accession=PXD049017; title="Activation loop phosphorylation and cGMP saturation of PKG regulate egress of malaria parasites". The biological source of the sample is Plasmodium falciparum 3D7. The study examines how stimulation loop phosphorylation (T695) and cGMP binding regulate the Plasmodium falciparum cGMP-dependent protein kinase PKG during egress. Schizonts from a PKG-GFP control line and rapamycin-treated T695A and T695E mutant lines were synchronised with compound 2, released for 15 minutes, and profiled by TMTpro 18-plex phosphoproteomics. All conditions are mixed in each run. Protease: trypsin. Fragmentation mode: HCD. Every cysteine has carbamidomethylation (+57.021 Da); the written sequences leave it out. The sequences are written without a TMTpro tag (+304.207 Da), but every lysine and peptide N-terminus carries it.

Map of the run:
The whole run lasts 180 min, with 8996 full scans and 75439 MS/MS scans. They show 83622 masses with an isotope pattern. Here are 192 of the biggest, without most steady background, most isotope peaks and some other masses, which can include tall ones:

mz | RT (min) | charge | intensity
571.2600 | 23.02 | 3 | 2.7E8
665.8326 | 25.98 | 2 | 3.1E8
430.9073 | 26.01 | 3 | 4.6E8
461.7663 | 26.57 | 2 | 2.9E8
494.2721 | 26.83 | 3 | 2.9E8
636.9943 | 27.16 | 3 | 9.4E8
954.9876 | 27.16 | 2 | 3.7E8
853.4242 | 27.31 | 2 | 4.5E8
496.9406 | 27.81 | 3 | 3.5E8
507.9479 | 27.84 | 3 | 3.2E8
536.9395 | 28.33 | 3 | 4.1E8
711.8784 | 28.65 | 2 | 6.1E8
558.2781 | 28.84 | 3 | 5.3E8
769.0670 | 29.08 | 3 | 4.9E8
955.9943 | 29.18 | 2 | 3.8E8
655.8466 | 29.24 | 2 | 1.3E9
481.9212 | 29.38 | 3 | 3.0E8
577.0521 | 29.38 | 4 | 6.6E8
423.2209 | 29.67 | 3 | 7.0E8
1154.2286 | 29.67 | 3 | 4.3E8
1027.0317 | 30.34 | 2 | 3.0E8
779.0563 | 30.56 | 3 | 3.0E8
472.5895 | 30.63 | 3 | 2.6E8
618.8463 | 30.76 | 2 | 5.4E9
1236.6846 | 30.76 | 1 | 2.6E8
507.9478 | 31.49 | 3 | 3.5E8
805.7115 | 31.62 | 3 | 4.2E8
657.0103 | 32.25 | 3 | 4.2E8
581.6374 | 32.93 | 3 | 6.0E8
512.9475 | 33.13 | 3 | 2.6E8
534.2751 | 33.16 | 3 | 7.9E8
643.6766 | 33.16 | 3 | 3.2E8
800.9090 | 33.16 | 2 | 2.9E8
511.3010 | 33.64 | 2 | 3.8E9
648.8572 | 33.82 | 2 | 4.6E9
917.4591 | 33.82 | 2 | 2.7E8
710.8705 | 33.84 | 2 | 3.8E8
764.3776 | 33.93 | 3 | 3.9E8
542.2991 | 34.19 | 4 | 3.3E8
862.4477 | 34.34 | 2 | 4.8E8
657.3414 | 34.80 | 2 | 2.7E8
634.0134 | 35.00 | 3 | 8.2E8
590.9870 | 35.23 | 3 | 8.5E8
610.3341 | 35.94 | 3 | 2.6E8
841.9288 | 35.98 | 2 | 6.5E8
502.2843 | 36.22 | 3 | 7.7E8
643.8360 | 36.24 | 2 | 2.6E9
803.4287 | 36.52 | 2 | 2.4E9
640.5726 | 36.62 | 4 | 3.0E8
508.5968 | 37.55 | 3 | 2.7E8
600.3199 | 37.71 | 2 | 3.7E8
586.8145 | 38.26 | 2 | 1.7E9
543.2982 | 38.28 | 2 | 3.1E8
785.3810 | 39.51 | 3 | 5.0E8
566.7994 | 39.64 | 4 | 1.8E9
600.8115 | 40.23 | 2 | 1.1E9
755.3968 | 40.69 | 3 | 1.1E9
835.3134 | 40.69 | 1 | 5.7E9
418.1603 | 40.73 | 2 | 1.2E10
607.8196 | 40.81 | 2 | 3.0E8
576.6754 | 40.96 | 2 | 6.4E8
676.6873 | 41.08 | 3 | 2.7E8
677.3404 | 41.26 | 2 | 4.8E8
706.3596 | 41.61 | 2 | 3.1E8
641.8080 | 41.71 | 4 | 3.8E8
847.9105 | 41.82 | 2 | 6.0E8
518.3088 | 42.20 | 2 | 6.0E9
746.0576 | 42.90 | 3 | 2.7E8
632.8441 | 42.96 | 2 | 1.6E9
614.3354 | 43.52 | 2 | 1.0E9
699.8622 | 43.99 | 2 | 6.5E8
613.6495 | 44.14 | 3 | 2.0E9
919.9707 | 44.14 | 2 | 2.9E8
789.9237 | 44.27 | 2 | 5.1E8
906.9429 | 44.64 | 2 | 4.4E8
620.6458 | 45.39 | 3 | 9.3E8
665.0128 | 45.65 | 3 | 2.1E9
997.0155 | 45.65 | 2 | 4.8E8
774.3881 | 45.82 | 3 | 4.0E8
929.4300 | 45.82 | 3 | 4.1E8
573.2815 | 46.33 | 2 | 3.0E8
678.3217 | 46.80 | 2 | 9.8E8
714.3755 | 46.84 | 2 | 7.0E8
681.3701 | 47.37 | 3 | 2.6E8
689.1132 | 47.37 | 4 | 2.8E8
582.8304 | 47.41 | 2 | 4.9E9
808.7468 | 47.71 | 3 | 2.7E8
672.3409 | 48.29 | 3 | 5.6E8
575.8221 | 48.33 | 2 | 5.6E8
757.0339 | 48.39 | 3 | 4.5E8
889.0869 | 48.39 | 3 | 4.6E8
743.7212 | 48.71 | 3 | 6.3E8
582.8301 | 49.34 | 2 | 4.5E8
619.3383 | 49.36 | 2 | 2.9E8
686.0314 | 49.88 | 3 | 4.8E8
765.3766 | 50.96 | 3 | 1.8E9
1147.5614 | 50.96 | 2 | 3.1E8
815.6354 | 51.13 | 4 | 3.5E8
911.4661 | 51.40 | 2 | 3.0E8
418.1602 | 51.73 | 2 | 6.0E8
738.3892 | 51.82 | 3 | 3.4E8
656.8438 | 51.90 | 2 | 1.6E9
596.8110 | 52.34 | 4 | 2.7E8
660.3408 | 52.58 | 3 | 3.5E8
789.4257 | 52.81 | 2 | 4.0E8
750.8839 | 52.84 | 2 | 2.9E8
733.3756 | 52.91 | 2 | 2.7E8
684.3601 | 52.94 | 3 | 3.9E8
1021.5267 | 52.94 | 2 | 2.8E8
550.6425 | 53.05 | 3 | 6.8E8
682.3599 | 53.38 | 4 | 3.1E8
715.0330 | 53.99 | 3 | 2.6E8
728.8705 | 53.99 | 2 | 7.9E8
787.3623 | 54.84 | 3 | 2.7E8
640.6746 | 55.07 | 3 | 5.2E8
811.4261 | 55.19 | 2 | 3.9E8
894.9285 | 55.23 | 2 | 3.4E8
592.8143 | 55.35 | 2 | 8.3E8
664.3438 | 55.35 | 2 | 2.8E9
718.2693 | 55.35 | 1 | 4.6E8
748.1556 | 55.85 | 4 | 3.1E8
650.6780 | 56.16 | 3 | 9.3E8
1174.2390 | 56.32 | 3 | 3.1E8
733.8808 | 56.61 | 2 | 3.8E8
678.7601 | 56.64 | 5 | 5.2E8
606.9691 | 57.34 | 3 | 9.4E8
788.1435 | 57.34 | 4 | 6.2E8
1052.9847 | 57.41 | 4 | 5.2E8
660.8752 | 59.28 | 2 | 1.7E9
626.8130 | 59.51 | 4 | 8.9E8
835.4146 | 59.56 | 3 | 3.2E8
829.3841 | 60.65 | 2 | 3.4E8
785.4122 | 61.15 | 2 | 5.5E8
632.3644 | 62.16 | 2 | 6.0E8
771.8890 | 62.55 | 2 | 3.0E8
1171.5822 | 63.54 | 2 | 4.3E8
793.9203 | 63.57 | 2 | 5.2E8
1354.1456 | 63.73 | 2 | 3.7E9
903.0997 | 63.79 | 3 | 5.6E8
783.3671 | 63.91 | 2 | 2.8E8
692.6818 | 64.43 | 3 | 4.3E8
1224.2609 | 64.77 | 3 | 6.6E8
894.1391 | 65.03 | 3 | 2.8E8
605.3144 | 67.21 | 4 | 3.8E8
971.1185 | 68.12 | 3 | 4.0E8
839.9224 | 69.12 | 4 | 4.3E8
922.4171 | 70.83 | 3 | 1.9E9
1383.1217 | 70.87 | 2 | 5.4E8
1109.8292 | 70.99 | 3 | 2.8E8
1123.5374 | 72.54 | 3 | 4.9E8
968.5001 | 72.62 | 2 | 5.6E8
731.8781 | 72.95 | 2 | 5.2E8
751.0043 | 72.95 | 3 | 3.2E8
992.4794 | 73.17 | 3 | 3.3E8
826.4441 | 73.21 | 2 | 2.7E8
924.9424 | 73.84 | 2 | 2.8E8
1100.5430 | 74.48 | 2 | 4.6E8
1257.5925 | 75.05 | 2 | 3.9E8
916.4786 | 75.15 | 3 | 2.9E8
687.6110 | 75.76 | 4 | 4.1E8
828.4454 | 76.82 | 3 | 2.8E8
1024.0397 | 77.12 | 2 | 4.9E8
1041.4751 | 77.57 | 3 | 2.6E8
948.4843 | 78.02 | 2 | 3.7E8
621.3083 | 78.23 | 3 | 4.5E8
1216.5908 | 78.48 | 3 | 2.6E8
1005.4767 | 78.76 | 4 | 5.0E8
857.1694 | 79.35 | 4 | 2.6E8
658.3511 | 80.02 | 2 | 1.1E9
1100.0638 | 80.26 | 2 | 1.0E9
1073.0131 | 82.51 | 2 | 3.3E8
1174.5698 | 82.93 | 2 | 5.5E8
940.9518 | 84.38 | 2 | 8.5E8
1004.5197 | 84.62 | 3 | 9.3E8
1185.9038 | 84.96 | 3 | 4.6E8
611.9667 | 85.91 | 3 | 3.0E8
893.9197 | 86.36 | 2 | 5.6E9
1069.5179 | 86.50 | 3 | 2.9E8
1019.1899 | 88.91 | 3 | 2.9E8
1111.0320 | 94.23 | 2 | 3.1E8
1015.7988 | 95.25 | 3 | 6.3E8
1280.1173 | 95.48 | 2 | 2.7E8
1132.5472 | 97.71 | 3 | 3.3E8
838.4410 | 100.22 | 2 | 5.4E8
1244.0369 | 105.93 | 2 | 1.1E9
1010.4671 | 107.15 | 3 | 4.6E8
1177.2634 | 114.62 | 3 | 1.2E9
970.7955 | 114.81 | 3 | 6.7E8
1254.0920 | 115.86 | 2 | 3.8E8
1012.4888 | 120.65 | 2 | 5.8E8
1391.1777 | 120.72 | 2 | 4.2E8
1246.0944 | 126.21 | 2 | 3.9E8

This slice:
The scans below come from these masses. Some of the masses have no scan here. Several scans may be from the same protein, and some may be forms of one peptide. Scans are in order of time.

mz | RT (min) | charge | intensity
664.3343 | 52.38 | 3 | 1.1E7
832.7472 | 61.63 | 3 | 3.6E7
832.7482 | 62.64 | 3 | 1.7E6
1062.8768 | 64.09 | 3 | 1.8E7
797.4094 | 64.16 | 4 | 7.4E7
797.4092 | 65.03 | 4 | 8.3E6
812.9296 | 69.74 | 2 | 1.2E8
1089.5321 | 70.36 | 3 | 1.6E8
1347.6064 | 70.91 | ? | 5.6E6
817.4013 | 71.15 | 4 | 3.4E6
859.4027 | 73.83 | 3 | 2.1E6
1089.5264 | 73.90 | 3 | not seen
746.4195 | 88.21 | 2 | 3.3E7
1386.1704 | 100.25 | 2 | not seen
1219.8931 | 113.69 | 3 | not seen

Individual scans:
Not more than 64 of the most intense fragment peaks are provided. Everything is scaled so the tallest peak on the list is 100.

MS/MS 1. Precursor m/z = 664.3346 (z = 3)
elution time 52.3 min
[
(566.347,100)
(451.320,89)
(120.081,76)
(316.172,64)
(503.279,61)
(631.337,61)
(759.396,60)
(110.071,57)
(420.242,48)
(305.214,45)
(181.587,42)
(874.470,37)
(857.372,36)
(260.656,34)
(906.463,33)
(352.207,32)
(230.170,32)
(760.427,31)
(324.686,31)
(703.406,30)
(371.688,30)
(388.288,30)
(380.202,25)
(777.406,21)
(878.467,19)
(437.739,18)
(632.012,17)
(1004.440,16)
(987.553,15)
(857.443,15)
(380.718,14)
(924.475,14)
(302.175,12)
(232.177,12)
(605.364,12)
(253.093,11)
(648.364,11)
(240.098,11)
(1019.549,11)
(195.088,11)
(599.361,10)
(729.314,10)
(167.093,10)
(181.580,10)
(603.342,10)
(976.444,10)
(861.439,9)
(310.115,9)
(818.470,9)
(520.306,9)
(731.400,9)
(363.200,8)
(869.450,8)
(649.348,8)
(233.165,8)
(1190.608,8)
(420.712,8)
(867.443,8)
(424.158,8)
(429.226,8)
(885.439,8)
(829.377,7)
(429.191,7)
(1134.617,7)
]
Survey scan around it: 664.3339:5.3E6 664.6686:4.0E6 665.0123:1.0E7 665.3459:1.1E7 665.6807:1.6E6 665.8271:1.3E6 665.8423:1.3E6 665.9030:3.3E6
Candidate: DT(ph)QQFINGHDK
Assignment confidence: 99%
Fragment ions: 451.320 y1; 566.347 y2; 703.406 y3; 352.207 y3 2+; 760.427 y4; 380.718 y4 2+; 874.470 y5; 437.739 y5 2+; 987.553 y6; 1134.617 y7; 420.242 b1; 729.314 b3; 857.372 b4; 1004.440 b5; 857.443 y5-NH3; 429.226 y5-NH3 2+; 503.279 b2-H3PO4; 631.337 b3-H3PO4; 759.396 b4-H3PO4; 906.463 b5-H3PO4; 1019.549 b6-H3PO4; 1190.608 b8-H3PO4; 829.377 a4; 976.444 a5; 167.093 internal-GH-CO; 195.088 internal-GH; 253.093 internal-HD; 310.115 internal-GHD; 424.158 internal-NGHD; 110.071 imm H; 120.081 imm F; 305.214 cleaved tag

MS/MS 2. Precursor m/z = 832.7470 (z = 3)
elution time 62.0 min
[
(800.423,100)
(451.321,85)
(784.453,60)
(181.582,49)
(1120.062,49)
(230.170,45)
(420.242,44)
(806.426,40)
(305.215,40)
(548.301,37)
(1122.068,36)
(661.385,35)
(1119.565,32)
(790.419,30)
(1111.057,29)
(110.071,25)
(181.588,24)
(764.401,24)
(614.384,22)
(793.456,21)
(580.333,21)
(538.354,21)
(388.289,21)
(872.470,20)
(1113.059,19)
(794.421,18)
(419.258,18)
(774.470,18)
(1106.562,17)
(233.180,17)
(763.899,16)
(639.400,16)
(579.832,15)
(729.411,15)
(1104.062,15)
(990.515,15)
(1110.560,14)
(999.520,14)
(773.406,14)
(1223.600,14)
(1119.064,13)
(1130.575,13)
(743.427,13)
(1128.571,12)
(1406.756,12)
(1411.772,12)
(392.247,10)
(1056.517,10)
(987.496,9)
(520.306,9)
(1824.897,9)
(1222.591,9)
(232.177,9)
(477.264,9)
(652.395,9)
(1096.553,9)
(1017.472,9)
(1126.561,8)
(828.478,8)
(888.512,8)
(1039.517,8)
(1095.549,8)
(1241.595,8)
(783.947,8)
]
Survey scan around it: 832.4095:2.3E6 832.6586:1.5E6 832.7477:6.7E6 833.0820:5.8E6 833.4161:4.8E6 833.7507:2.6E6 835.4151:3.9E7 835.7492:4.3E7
Candidate: DGAIINNRPSS(ph)DEEYK
Assignment confidence: 80%
Alternatives: DGAIINNRPS(ph)SDEEYK - 15%
These differ only in where the modification sits.
Fragment ions, taking the likeliest candidate: 451.321 y1; 614.384 y2; 743.427 y3; 872.470 y4; 987.496 y5; 420.242 b1; 477.264 b2; 548.301 b3; 661.385 b4; 774.470 b5; 888.512 b6; 579.832 b8 2+; 1056.517 y6-H3PO4; 1411.772 b11-H3PO4; 763.899 b12-H3PO4 2+; 392.247 a1; 520.306 a3; 305.215 cleaved tag; 580.333 b8 2+ iso1; 764.401 b12-H3PO4 2+ iso1

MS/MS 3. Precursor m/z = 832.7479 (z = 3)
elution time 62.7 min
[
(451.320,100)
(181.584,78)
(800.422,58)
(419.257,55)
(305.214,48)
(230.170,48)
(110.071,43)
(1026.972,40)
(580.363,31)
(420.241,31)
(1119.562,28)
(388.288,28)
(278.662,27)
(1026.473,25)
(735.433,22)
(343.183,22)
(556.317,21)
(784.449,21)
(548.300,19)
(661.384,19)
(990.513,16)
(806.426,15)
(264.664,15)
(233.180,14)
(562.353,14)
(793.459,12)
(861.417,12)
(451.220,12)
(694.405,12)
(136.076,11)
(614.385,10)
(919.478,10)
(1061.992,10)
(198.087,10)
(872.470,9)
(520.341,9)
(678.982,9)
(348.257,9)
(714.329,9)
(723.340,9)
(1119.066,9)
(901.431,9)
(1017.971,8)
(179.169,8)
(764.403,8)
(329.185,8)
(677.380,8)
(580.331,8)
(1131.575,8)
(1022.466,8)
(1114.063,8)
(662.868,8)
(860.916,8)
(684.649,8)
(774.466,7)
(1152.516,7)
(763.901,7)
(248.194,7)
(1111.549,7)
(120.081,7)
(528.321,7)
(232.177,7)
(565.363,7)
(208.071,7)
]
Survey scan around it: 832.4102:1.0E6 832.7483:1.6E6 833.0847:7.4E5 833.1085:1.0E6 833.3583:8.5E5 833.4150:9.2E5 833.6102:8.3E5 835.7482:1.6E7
Candidate: DGAIINNRPS(ph)SDEEYK
Assignment confidence: 85%
Alternatives: DGAIINNRPSS(ph)DEEYK - 10%
These differ only in where the modification sits.
Fragment ions, taking the likeliest candidate: 451.320 y1; 614.385 y2; 872.470 y4; 420.241 b1; 548.300 b3; 661.384 b4; 774.466 b5; 662.868 b10-H3PO4 2+; 763.901 b12-H3PO4 2+; 136.076 imm Y; 305.214 cleaved tag; 764.403 b12-H3PO4 2+ iso1

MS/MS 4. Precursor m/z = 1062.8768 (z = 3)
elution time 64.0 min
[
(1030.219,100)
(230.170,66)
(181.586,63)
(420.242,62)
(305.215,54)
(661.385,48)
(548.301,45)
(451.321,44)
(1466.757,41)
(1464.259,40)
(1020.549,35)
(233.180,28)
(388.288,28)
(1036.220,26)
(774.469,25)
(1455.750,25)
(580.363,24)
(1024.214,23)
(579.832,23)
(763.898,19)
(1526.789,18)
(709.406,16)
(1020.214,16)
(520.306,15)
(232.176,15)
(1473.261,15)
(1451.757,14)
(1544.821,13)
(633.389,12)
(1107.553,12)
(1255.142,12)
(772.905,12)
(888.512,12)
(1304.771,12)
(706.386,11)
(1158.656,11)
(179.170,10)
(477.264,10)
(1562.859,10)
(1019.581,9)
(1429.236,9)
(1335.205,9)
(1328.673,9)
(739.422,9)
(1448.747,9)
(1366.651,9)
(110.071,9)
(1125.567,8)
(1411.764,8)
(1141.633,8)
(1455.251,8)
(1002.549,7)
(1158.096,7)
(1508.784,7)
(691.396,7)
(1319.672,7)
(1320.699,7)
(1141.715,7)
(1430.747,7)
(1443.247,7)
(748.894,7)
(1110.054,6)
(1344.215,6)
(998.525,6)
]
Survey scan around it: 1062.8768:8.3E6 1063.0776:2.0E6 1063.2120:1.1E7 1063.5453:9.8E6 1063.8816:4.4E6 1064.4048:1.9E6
Against scan 3, the neutral mass is about 690.39 Da heavier. Shared peaks include that scan's b1, b3, b4, b5 and y1. Shifted by that mass: that scan's y2 to 1304.771 (y5 here), y4 to 1562.859 (y7 here).
Candidate: DGAIINNRPSS(ph)DEEYKEEK
Assignment confidence: 65%
Alternatives: DGAIINNRPS(ph)SDEEYKEEK - 30%
These differ only in where the modification sits.
Fragment ions, taking the likeliest candidate: 451.321 y1; 580.363 y2; 709.406 y3; 1141.715 y4; 1304.771 y5; 1562.859 y7; 420.242 b1; 477.264 b2; 548.301 b3; 661.385 b4; 774.469 b5; 888.512 b6; 1002.549 b7; 1158.656 b8; 579.832 b8 2+; 691.396 y3-H2O; 1158.096 y14-H3PO4 2+; 1335.205 y18-H3PO4 2+; 1141.633 b8-NH3; 1411.764 b11-H3PO4; 706.386 b11-H3PO4 2+; 1526.789 b12-H3PO4; 763.898 b12-H3PO4 2+; 1255.142 b17-H3PO4 2+; 1319.672 b18-H3PO4 2+; 520.306 a3; 633.389 a4; 1030.219 p-H3PO4 3+; 305.215 cleaved tag

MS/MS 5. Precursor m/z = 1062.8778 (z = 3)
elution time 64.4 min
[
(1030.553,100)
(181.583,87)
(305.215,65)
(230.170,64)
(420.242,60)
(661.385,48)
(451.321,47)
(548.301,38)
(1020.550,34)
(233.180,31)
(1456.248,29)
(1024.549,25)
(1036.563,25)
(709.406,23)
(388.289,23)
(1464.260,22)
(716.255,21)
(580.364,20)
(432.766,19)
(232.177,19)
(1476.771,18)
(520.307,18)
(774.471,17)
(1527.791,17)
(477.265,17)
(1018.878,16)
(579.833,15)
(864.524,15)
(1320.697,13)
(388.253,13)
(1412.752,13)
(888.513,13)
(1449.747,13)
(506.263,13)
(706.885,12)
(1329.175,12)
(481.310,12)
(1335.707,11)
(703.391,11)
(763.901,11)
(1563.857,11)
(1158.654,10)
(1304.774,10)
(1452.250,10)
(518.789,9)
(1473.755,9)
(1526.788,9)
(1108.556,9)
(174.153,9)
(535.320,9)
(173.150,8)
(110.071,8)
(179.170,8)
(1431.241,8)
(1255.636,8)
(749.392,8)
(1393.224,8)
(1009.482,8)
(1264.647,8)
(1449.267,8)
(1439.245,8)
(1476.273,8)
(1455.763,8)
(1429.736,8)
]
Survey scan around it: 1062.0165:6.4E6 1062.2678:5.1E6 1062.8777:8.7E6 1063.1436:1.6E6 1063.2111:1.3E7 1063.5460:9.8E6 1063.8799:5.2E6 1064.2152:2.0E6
Against scan 3, this peptide measures about 690.39 Da heavier. Recurring here: scan 3's b1, b3, b4, b5 and y1. Shifted by that mass: scan 3's y2 to 1304.774 (y5 here).
Candidate: DGAIINNRPS(ph)SDEEYKEEK
Assignment confidence: 50%
Alternatives: DGAIINNRPSS(ph)DEEYKEEK - 45%
These differ only in where the modification sits.
Fragment ions, taking the likeliest candidate: 451.321 y1; 580.364 y2; 709.406 y3; 1304.774 y5; 420.242 b1; 477.265 b2; 548.301 b3; 661.385 b4; 774.471 b5; 888.513 b6; 1158.654 b8; 579.833 b8 2+; 1526.788 b12-H3PO4; 763.901 b12-H3PO4 2+; 520.307 a3; 305.215 cleaved tag

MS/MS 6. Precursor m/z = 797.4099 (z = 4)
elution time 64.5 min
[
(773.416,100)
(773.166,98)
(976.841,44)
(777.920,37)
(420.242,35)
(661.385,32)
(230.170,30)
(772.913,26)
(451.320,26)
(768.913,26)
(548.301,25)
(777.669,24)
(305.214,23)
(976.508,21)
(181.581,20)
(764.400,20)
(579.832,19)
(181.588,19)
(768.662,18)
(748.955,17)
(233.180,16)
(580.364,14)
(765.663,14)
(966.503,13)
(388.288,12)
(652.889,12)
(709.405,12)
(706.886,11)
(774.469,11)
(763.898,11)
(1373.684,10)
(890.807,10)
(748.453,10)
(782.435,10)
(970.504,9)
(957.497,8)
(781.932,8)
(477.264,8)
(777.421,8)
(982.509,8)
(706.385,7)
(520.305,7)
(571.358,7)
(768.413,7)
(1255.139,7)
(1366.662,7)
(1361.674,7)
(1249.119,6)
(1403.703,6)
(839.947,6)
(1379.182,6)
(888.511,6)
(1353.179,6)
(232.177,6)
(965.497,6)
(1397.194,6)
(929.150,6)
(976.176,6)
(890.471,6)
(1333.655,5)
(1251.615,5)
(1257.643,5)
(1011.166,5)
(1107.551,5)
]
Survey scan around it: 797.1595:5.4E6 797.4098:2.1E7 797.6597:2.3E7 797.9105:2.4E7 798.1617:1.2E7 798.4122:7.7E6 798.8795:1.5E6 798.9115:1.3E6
Compared with scan 3, the neutral mass is about 690.39 Da heavier. Shared peaks include that scan's b1, b3, b4, b5 and y1.
Candidate: DGAIINNRPSS(ph)DEEYKEEK
Assignment confidence: 55%
Alternatives: DGAIINNRPS(ph)SDEEYKEEK - 45%
These differ only in where the modification sits.
Fragment ions, taking the likeliest candidate: 451.320 y1; 580.364 y2; 709.405 y3; 571.358 y4 2+; 652.889 y5 2+; 781.932 y7 2+; 420.242 b1; 477.264 b2; 548.301 b3; 661.385 b4; 774.469 b5; 888.511 b6; 579.832 b8 2+; 773.416 y7-NH3 2+; 706.385 b11-H3PO4 2+; 763.898 b12-H3PO4 2+; 1255.139 b17-H3PO4 2+; 520.305 a3; 772.913 p-H3PO4 4+; 305.214 cleaved tag; 706.886 b11-H3PO4 2+ iso1; 782.435 y7 2+ iso1

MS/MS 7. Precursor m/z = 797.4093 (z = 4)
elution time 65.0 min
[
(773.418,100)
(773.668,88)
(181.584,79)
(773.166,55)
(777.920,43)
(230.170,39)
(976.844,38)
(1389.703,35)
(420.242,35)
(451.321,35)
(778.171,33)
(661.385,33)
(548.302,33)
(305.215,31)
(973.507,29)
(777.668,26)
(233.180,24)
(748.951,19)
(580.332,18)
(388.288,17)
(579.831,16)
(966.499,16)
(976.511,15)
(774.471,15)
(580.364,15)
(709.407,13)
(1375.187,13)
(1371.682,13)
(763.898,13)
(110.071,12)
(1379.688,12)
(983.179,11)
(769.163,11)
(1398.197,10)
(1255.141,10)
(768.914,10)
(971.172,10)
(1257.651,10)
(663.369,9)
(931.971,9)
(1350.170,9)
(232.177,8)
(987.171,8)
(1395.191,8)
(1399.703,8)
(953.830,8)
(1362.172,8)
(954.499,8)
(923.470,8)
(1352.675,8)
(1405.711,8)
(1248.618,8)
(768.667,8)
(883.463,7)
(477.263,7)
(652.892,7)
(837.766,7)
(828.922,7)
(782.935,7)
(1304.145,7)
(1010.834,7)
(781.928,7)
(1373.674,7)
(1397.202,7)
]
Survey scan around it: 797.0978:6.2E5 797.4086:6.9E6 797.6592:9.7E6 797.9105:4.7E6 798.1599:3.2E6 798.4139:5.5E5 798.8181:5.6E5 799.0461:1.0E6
Against scan 3, the neutral mass is about 690.39 Da heavier. Shared peaks include scan 3's b1, b3, b4, b5 and y1.
Candidate: DGAIINNRPSS(ph)DEEYKEEK
Assignment confidence: 50%
Alternatives: DGAIINNRPS(ph)SDEEYKEEK - 50%
These differ only in where the modification sits.
Fragment ions, taking the likeliest candidate: 451.321 y1; 580.364 y2; 709.407 y3; 652.892 y5 2+; 781.928 y7 2+; 420.242 b1; 477.263 b2; 548.302 b3; 661.385 b4; 774.471 b5; 579.831 b8 2+; 1304.145 b17 2+; 773.418 y7-NH3 2+; 1375.187 y18-H2O 2+; 763.898 b12-H3PO4 2+; 1255.141 b17-H3PO4 2+; 305.215 cleaved tag; 580.332 b8 2+ iso1

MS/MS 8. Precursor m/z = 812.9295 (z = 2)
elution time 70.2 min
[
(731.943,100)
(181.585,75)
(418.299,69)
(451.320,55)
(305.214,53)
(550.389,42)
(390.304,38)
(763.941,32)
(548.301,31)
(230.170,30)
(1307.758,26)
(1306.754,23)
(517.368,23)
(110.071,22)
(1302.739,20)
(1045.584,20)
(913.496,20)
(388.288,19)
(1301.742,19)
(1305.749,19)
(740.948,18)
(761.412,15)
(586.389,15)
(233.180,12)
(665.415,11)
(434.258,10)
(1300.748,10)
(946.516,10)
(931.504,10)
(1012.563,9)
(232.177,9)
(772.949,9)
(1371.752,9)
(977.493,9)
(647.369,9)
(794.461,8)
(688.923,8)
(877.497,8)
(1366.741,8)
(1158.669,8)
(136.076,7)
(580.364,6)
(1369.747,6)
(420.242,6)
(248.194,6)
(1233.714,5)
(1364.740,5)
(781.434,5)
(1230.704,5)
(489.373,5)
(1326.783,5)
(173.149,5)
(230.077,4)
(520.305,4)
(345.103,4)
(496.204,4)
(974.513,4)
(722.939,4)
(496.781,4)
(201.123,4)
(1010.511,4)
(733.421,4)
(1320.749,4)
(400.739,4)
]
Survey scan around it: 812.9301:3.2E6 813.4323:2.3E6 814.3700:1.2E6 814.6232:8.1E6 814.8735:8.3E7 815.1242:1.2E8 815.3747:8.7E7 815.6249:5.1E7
Candidate: IVS(ph)M(ox)EDVK
Assignment confidence: 99%
Fragment ions: 451.320 y1; 550.389 y2; 665.415 y3; 794.461 y4; 418.299 b1; 517.368 b2; 877.497 y5-CH4SO; 1010.511 y6-H3PO4; 586.389 b3-H3PO4; 733.421 b4-H3PO4; 977.493 b6-H3PO4; 390.304 a1; 489.373 a2; 763.941 p-H3PO4 2+; 305.214 cleaved tag

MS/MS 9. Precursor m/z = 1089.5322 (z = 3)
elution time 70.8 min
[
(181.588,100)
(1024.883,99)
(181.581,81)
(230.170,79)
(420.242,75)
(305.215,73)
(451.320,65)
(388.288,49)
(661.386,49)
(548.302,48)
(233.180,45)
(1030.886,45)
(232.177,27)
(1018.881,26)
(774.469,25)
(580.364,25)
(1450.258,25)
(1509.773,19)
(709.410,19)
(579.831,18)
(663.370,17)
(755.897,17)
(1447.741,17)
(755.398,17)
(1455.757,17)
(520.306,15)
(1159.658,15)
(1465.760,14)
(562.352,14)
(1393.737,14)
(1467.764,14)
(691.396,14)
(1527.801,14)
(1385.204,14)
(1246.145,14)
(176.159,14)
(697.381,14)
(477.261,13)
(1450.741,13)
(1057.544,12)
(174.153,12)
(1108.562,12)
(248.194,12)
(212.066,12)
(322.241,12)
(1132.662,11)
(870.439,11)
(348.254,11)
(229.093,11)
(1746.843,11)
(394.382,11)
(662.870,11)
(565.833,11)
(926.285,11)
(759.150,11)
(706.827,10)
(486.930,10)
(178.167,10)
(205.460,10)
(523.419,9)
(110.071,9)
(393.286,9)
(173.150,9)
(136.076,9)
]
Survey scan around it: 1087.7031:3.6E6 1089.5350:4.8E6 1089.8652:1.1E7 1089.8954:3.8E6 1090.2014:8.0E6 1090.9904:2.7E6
Against scan 3, this peptide measures about 770.35 Da heavier. Shared peaks include that scan's b1, b3, b4, b5 and y1.
Candidate: DGAIINNRPS(ph)S(ph)DEEYKEEK
Assignment confidence: 65%
Alternatives: DGAIINNRPS(ph)SDEEY(ph)KEEK - 30%; DGAIINNRPSS(ph)DEEY(ph)KEEK - 5%
These differ only in where the modification sits.
Fragment ions, taking the likeliest candidate: 451.320 y1; 580.364 y2; 709.410 y3; 420.242 b1; 477.261 b2; 548.302 b3; 661.386 b4; 774.469 b5; 579.831 b8 2+; 562.352 y2-H2O; 691.396 y3-H2O; 662.870 b10-H3PO4 2+; 520.306 a3; 136.076 imm Y; 305.215 cleaved tag; 663.370 b10-H3PO4 2+ iso1

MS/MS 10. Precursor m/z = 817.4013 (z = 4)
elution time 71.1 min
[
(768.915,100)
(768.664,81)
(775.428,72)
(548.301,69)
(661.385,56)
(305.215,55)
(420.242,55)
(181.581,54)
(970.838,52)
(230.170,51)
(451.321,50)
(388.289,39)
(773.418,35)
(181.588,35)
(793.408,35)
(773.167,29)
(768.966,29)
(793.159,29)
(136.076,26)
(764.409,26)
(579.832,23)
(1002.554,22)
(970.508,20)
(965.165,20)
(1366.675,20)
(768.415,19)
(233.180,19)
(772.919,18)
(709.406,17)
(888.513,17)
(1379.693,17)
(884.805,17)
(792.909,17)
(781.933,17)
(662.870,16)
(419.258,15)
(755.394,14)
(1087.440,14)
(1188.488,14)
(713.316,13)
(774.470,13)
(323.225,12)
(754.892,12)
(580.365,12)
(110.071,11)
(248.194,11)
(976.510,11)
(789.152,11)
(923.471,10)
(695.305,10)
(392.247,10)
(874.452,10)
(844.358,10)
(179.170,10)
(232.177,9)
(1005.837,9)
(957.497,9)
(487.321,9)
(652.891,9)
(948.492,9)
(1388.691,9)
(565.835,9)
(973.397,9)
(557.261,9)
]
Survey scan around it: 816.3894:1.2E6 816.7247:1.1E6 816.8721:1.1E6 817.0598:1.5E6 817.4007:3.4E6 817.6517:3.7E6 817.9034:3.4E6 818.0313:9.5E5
Against scan 3, this peptide measures about 770.35 Da heavier. Recurring here: that scan's b1, b3, b4, b5 and y1.
Candidate: DGAIINNRPS(ph)S(ph)DEEYKEEK
Assignment confidence: 98%
Fragment ions: 451.321 y1; 580.365 y2; 709.406 y3; 652.891 y5 2+; 781.933 y7 2+; 420.242 b1; 548.301 b3; 661.385 b4; 774.470 b5; 888.513 b6; 1002.554 b7; 579.832 b8 2+; 773.418 y7-NH3 2+; 662.870 b10-H3PO4 2+; 844.358 b12-NH3 2+; 973.397 b14-NH3 2+; 392.247 a1; 792.909 p-H3PO4 4+; 136.076 imm Y; 305.215 cleaved tag; 793.159 p-H3PO4 4+ iso1; 793.408 p-H3PO4 4+ iso2

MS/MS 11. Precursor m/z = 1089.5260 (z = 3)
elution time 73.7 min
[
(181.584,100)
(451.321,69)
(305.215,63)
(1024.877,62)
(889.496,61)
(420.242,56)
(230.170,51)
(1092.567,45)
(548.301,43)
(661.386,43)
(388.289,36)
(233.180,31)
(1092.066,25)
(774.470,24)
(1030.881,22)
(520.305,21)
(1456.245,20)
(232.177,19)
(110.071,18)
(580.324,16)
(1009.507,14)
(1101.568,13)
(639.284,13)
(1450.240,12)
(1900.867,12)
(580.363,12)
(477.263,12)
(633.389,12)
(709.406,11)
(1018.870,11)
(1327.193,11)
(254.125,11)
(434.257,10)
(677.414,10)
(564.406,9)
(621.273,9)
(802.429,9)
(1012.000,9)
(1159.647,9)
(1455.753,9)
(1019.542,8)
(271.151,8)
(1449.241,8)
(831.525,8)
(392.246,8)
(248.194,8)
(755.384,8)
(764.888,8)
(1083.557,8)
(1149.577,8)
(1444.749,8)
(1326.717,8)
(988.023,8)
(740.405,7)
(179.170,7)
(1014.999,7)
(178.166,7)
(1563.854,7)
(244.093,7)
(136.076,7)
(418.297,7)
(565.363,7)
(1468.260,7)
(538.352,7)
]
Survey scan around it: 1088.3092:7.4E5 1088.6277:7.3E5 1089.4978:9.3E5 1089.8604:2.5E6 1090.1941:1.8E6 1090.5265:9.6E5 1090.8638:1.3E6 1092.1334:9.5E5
Candidate: DGAIINNRPS(ph)S(ph)DEEYKEEK
Assignment confidence: 45%
Alternatives: DGAIINNRPSS(ph)DEEY(ph)KEEK - 25%; DGAIINNRPS(ph)SDEEY(ph)KEEK - 20%
These differ only in where the modification sits.
Fragment ions, taking the likeliest candidate: 451.321 y1; 580.363 y2; 709.406 y3; 420.242 b1; 477.263 b2; 548.301 b3; 661.386 b4; 774.470 b5; 392.246 a1; 520.305 a3; 633.389 a4; 136.076 imm Y; 305.215 cleaved tag

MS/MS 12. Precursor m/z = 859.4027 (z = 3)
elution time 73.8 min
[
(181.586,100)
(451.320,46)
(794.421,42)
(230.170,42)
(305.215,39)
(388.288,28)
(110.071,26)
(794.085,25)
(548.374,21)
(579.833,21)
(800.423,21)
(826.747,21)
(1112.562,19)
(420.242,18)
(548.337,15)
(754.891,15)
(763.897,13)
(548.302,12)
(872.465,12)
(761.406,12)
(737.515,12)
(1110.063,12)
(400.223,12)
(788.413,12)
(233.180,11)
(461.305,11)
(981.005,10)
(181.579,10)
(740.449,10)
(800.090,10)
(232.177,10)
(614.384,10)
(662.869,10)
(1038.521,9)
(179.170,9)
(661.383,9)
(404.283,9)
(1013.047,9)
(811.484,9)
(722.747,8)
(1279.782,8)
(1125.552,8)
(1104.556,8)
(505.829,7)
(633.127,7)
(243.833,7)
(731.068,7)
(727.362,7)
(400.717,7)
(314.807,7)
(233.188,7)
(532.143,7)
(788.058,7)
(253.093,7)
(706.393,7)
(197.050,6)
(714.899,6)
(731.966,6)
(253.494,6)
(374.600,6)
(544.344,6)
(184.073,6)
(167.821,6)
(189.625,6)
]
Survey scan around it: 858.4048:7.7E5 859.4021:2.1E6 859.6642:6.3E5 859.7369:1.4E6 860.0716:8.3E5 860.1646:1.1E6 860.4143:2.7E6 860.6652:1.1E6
Against scan 3, this peptide measures about 79.96 Da heavier. Shared peaks include that scan's b1, b3, b4, y1, y2 and y4.
Candidate: DGAIINNRPS(ph)S(ph)DEEYK
Assignment confidence: 95%
Fragment ions: 451.320 y1; 614.384 y2; 872.465 y4; 420.242 b1; 548.302 b3; 661.383 b4; 579.833 b8 2+; 662.869 b10-H3PO4 2+; 826.747 p-H3PO4 3+; 305.215 cleaved tag

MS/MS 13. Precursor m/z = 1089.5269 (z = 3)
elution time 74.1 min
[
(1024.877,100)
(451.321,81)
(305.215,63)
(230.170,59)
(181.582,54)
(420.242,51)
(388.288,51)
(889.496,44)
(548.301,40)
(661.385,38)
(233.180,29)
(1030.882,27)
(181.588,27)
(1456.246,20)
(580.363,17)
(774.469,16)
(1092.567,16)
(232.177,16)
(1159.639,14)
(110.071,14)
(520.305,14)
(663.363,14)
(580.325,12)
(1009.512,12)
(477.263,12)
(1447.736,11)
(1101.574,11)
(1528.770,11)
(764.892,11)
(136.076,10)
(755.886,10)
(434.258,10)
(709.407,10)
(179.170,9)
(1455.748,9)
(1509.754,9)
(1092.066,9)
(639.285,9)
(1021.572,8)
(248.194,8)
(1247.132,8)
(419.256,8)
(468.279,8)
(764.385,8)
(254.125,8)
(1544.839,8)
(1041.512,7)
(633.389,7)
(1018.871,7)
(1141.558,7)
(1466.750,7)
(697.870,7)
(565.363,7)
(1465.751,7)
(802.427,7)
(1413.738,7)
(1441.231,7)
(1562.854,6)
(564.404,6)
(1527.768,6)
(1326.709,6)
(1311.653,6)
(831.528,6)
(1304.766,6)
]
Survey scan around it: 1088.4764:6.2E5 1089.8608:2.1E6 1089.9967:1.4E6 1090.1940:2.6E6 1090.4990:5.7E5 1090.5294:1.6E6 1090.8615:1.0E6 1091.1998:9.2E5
Same neutral mass as scan 10, in a different charge state, but 3 min later. Recurring here: that scan's b1, b3, b4, b5, y1, y2 and y3.
Candidate: DGAIINNRPS(ph)S(ph)DEEYKEEK
Assignment confidence: 98%
Fragment ions: 451.321 y1; 580.363 y2; 709.407 y3; 1304.766 y5; 1562.854 y7; 420.242 b1; 477.263 b2; 548.301 b3; 661.385 b4; 774.469 b5; 1544.839 y7-H2O; 520.305 a3; 633.389 a4; 136.076 imm Y; 305.215 cleaved tag

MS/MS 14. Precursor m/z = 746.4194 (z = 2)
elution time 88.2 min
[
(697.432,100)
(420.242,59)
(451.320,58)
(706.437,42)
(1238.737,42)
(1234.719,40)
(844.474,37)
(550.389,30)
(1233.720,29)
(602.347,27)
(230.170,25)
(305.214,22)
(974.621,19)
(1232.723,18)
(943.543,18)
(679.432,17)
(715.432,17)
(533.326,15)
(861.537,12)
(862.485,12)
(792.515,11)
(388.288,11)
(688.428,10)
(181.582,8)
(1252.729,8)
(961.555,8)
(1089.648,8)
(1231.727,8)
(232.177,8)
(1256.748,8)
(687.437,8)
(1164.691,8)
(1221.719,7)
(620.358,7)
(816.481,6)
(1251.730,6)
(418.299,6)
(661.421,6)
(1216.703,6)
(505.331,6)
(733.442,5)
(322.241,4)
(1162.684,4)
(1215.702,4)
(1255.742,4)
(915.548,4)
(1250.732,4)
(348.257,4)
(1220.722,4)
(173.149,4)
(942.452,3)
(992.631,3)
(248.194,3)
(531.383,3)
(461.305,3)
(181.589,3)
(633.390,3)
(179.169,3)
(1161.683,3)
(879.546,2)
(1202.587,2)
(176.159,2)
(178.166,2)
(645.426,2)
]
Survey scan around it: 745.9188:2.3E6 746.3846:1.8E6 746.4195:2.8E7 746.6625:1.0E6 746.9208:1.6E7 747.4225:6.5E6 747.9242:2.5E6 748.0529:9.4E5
Candidate: DLS(ph)LEVK
Assignment confidence: 90%
Alternatives: DIS(ph)IEVK - 5%
Leucine and isoleucine cannot be told apart here.
Fragment ions, taking the likeliest candidate: 451.320 y1; 550.389 y2; 679.432 y3; 792.515 y4; 420.242 b1; 533.326 b2; 942.452 b5; 661.421 y3-H2O; 861.537 y5-H3PO4; 974.621 y6-H3PO4; 602.347 b3-H3PO4; 715.432 b4-H3PO4; 844.474 b5-H3PO4; 943.543 b6-H3PO4; 505.331 a2; 697.432 p-H3PO4 2+; 305.214 cleaved tag

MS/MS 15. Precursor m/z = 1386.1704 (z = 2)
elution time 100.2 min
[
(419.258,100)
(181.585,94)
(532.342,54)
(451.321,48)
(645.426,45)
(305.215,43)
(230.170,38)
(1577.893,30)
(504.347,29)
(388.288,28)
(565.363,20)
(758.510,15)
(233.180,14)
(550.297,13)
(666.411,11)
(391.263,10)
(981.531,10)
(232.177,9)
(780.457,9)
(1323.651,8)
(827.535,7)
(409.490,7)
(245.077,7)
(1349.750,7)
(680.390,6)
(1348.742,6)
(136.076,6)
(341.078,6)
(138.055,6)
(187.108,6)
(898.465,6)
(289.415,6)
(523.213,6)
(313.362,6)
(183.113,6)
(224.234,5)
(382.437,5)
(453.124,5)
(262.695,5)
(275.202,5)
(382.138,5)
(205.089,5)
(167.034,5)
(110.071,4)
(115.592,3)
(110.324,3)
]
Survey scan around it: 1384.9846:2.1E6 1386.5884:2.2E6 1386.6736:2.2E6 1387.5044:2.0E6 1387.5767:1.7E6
Candidate: NILLS(ph)S(ph)NEINNNSNNTNK
Assignment confidence: 95%
Fragment ions: 451.321 y1; 565.363 y2; 666.411 y3; 780.457 y4; 981.531 y6; 1323.651 y9; 419.258 b1; 532.342 b2; 645.426 b3; 758.510 b4; 827.535 b5-H3PO4; 391.263 a1; 504.347 a2; 305.215 cleaved tag

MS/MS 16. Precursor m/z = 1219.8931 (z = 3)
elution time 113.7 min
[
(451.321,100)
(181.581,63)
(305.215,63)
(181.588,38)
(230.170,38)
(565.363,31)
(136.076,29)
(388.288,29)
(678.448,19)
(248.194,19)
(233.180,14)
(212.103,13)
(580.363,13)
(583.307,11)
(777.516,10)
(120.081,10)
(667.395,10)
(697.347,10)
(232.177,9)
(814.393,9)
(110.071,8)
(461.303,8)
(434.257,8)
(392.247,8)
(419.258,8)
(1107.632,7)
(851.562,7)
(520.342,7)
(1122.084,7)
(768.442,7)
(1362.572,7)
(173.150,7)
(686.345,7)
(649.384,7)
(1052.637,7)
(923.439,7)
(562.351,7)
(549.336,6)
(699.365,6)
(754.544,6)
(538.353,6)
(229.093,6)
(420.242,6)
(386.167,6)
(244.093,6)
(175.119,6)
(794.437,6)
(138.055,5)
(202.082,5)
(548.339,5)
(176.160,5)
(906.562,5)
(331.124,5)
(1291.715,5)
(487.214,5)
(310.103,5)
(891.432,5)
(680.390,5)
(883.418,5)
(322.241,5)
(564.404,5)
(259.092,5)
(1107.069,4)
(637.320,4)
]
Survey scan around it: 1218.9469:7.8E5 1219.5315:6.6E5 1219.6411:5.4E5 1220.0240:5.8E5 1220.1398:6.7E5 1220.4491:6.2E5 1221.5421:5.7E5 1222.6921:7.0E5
Candidate: SSGYDS(ph)SYNDLQS(ph)SSLPNPSSNEVLNK
Assignment confidence: 15%
Alternatives: SSGYDS(ph)SYNDLQSSS(ph)LPNPSSNEVLNK - 15%; SSGYDS(ph)SYNDLQSS(ph)SLPNPSSNEVLNK - 15%; SSGYDS(ph)SYNDLQSSSLPNPS(ph)SNEVLNK - 5%
These differ only in where the modification sits.
Fragment ions, taking the likeliest candidate: 451.321 y1; 565.363 y2; 678.448 y3; 777.516 y4; 906.562 y5; 1107.632 y7; 1291.715 y9; 392.247 b1; 699.365 b4; 814.393 b5; 548.339 y2-NH3; 883.418 b6-H3PO4; 1362.572 b10-H3PO4; 331.124 internal-SNE; 386.167 internal-NPSS; 136.076 imm Y; 305.215 cleaved tag

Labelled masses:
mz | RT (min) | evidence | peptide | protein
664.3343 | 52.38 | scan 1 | DT(ph)QQFINGHDK | NCR1
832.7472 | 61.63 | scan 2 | DGAIINNRPSS(ph)DEEYK (site uncertain) | NCR1
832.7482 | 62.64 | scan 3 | DGAIINNRPS(ph)SDEEYK (site uncertain) | NCR1
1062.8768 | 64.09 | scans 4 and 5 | DGAIINNRPSS(ph)DEEYKEEK (site uncertain) | NCR1
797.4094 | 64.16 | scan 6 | DGAIINNRPSS(ph)DEEYKEEK (site uncertain) | NCR1
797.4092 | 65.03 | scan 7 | DGAIINNRPSS(ph)DEEYKEEK (site uncertain) | NCR1
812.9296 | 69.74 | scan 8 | IVS(ph)M(ox)EDVK | NCR1
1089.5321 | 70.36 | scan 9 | DGAIINNRPS(ph)S(ph)DEEYKEEK (site uncertain) | NCR1
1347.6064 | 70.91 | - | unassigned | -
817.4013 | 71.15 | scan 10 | DGAIINNRPS(ph)S(ph)DEEYKEEK | NCR1
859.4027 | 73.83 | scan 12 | DGAIINNRPS(ph)S(ph)DEEYK | NCR1
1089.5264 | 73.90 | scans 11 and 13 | DGAIINNRPS(ph)S(ph)DEEYKEEK | NCR1
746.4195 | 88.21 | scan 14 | DLS(ph)LEVK | NCR1 (or a close relative)
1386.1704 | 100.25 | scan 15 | NILLS(ph)S(ph)NEINNNSNNTNK | NCR1
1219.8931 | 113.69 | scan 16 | SSGYDS(ph)SYNDLQS(ph)SSLPNPSSNEVLNK (only a guess) | NCR1, if the peptide is right

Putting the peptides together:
- Scans 1, 2, 3, 4, 5, 6, 7, 8, 9, 10, 11, 12, 13, 14 and 15: 6 peptides of Niemann-Pick type C1-related protein (NCR1, Q8I266). These scans cover residues 706-712, 772-779, 868-886, 992-1009 and 1021-1031 of its 1470 residues. 1 of the peptides could also come from a close relative. Scan 16 may belong here too.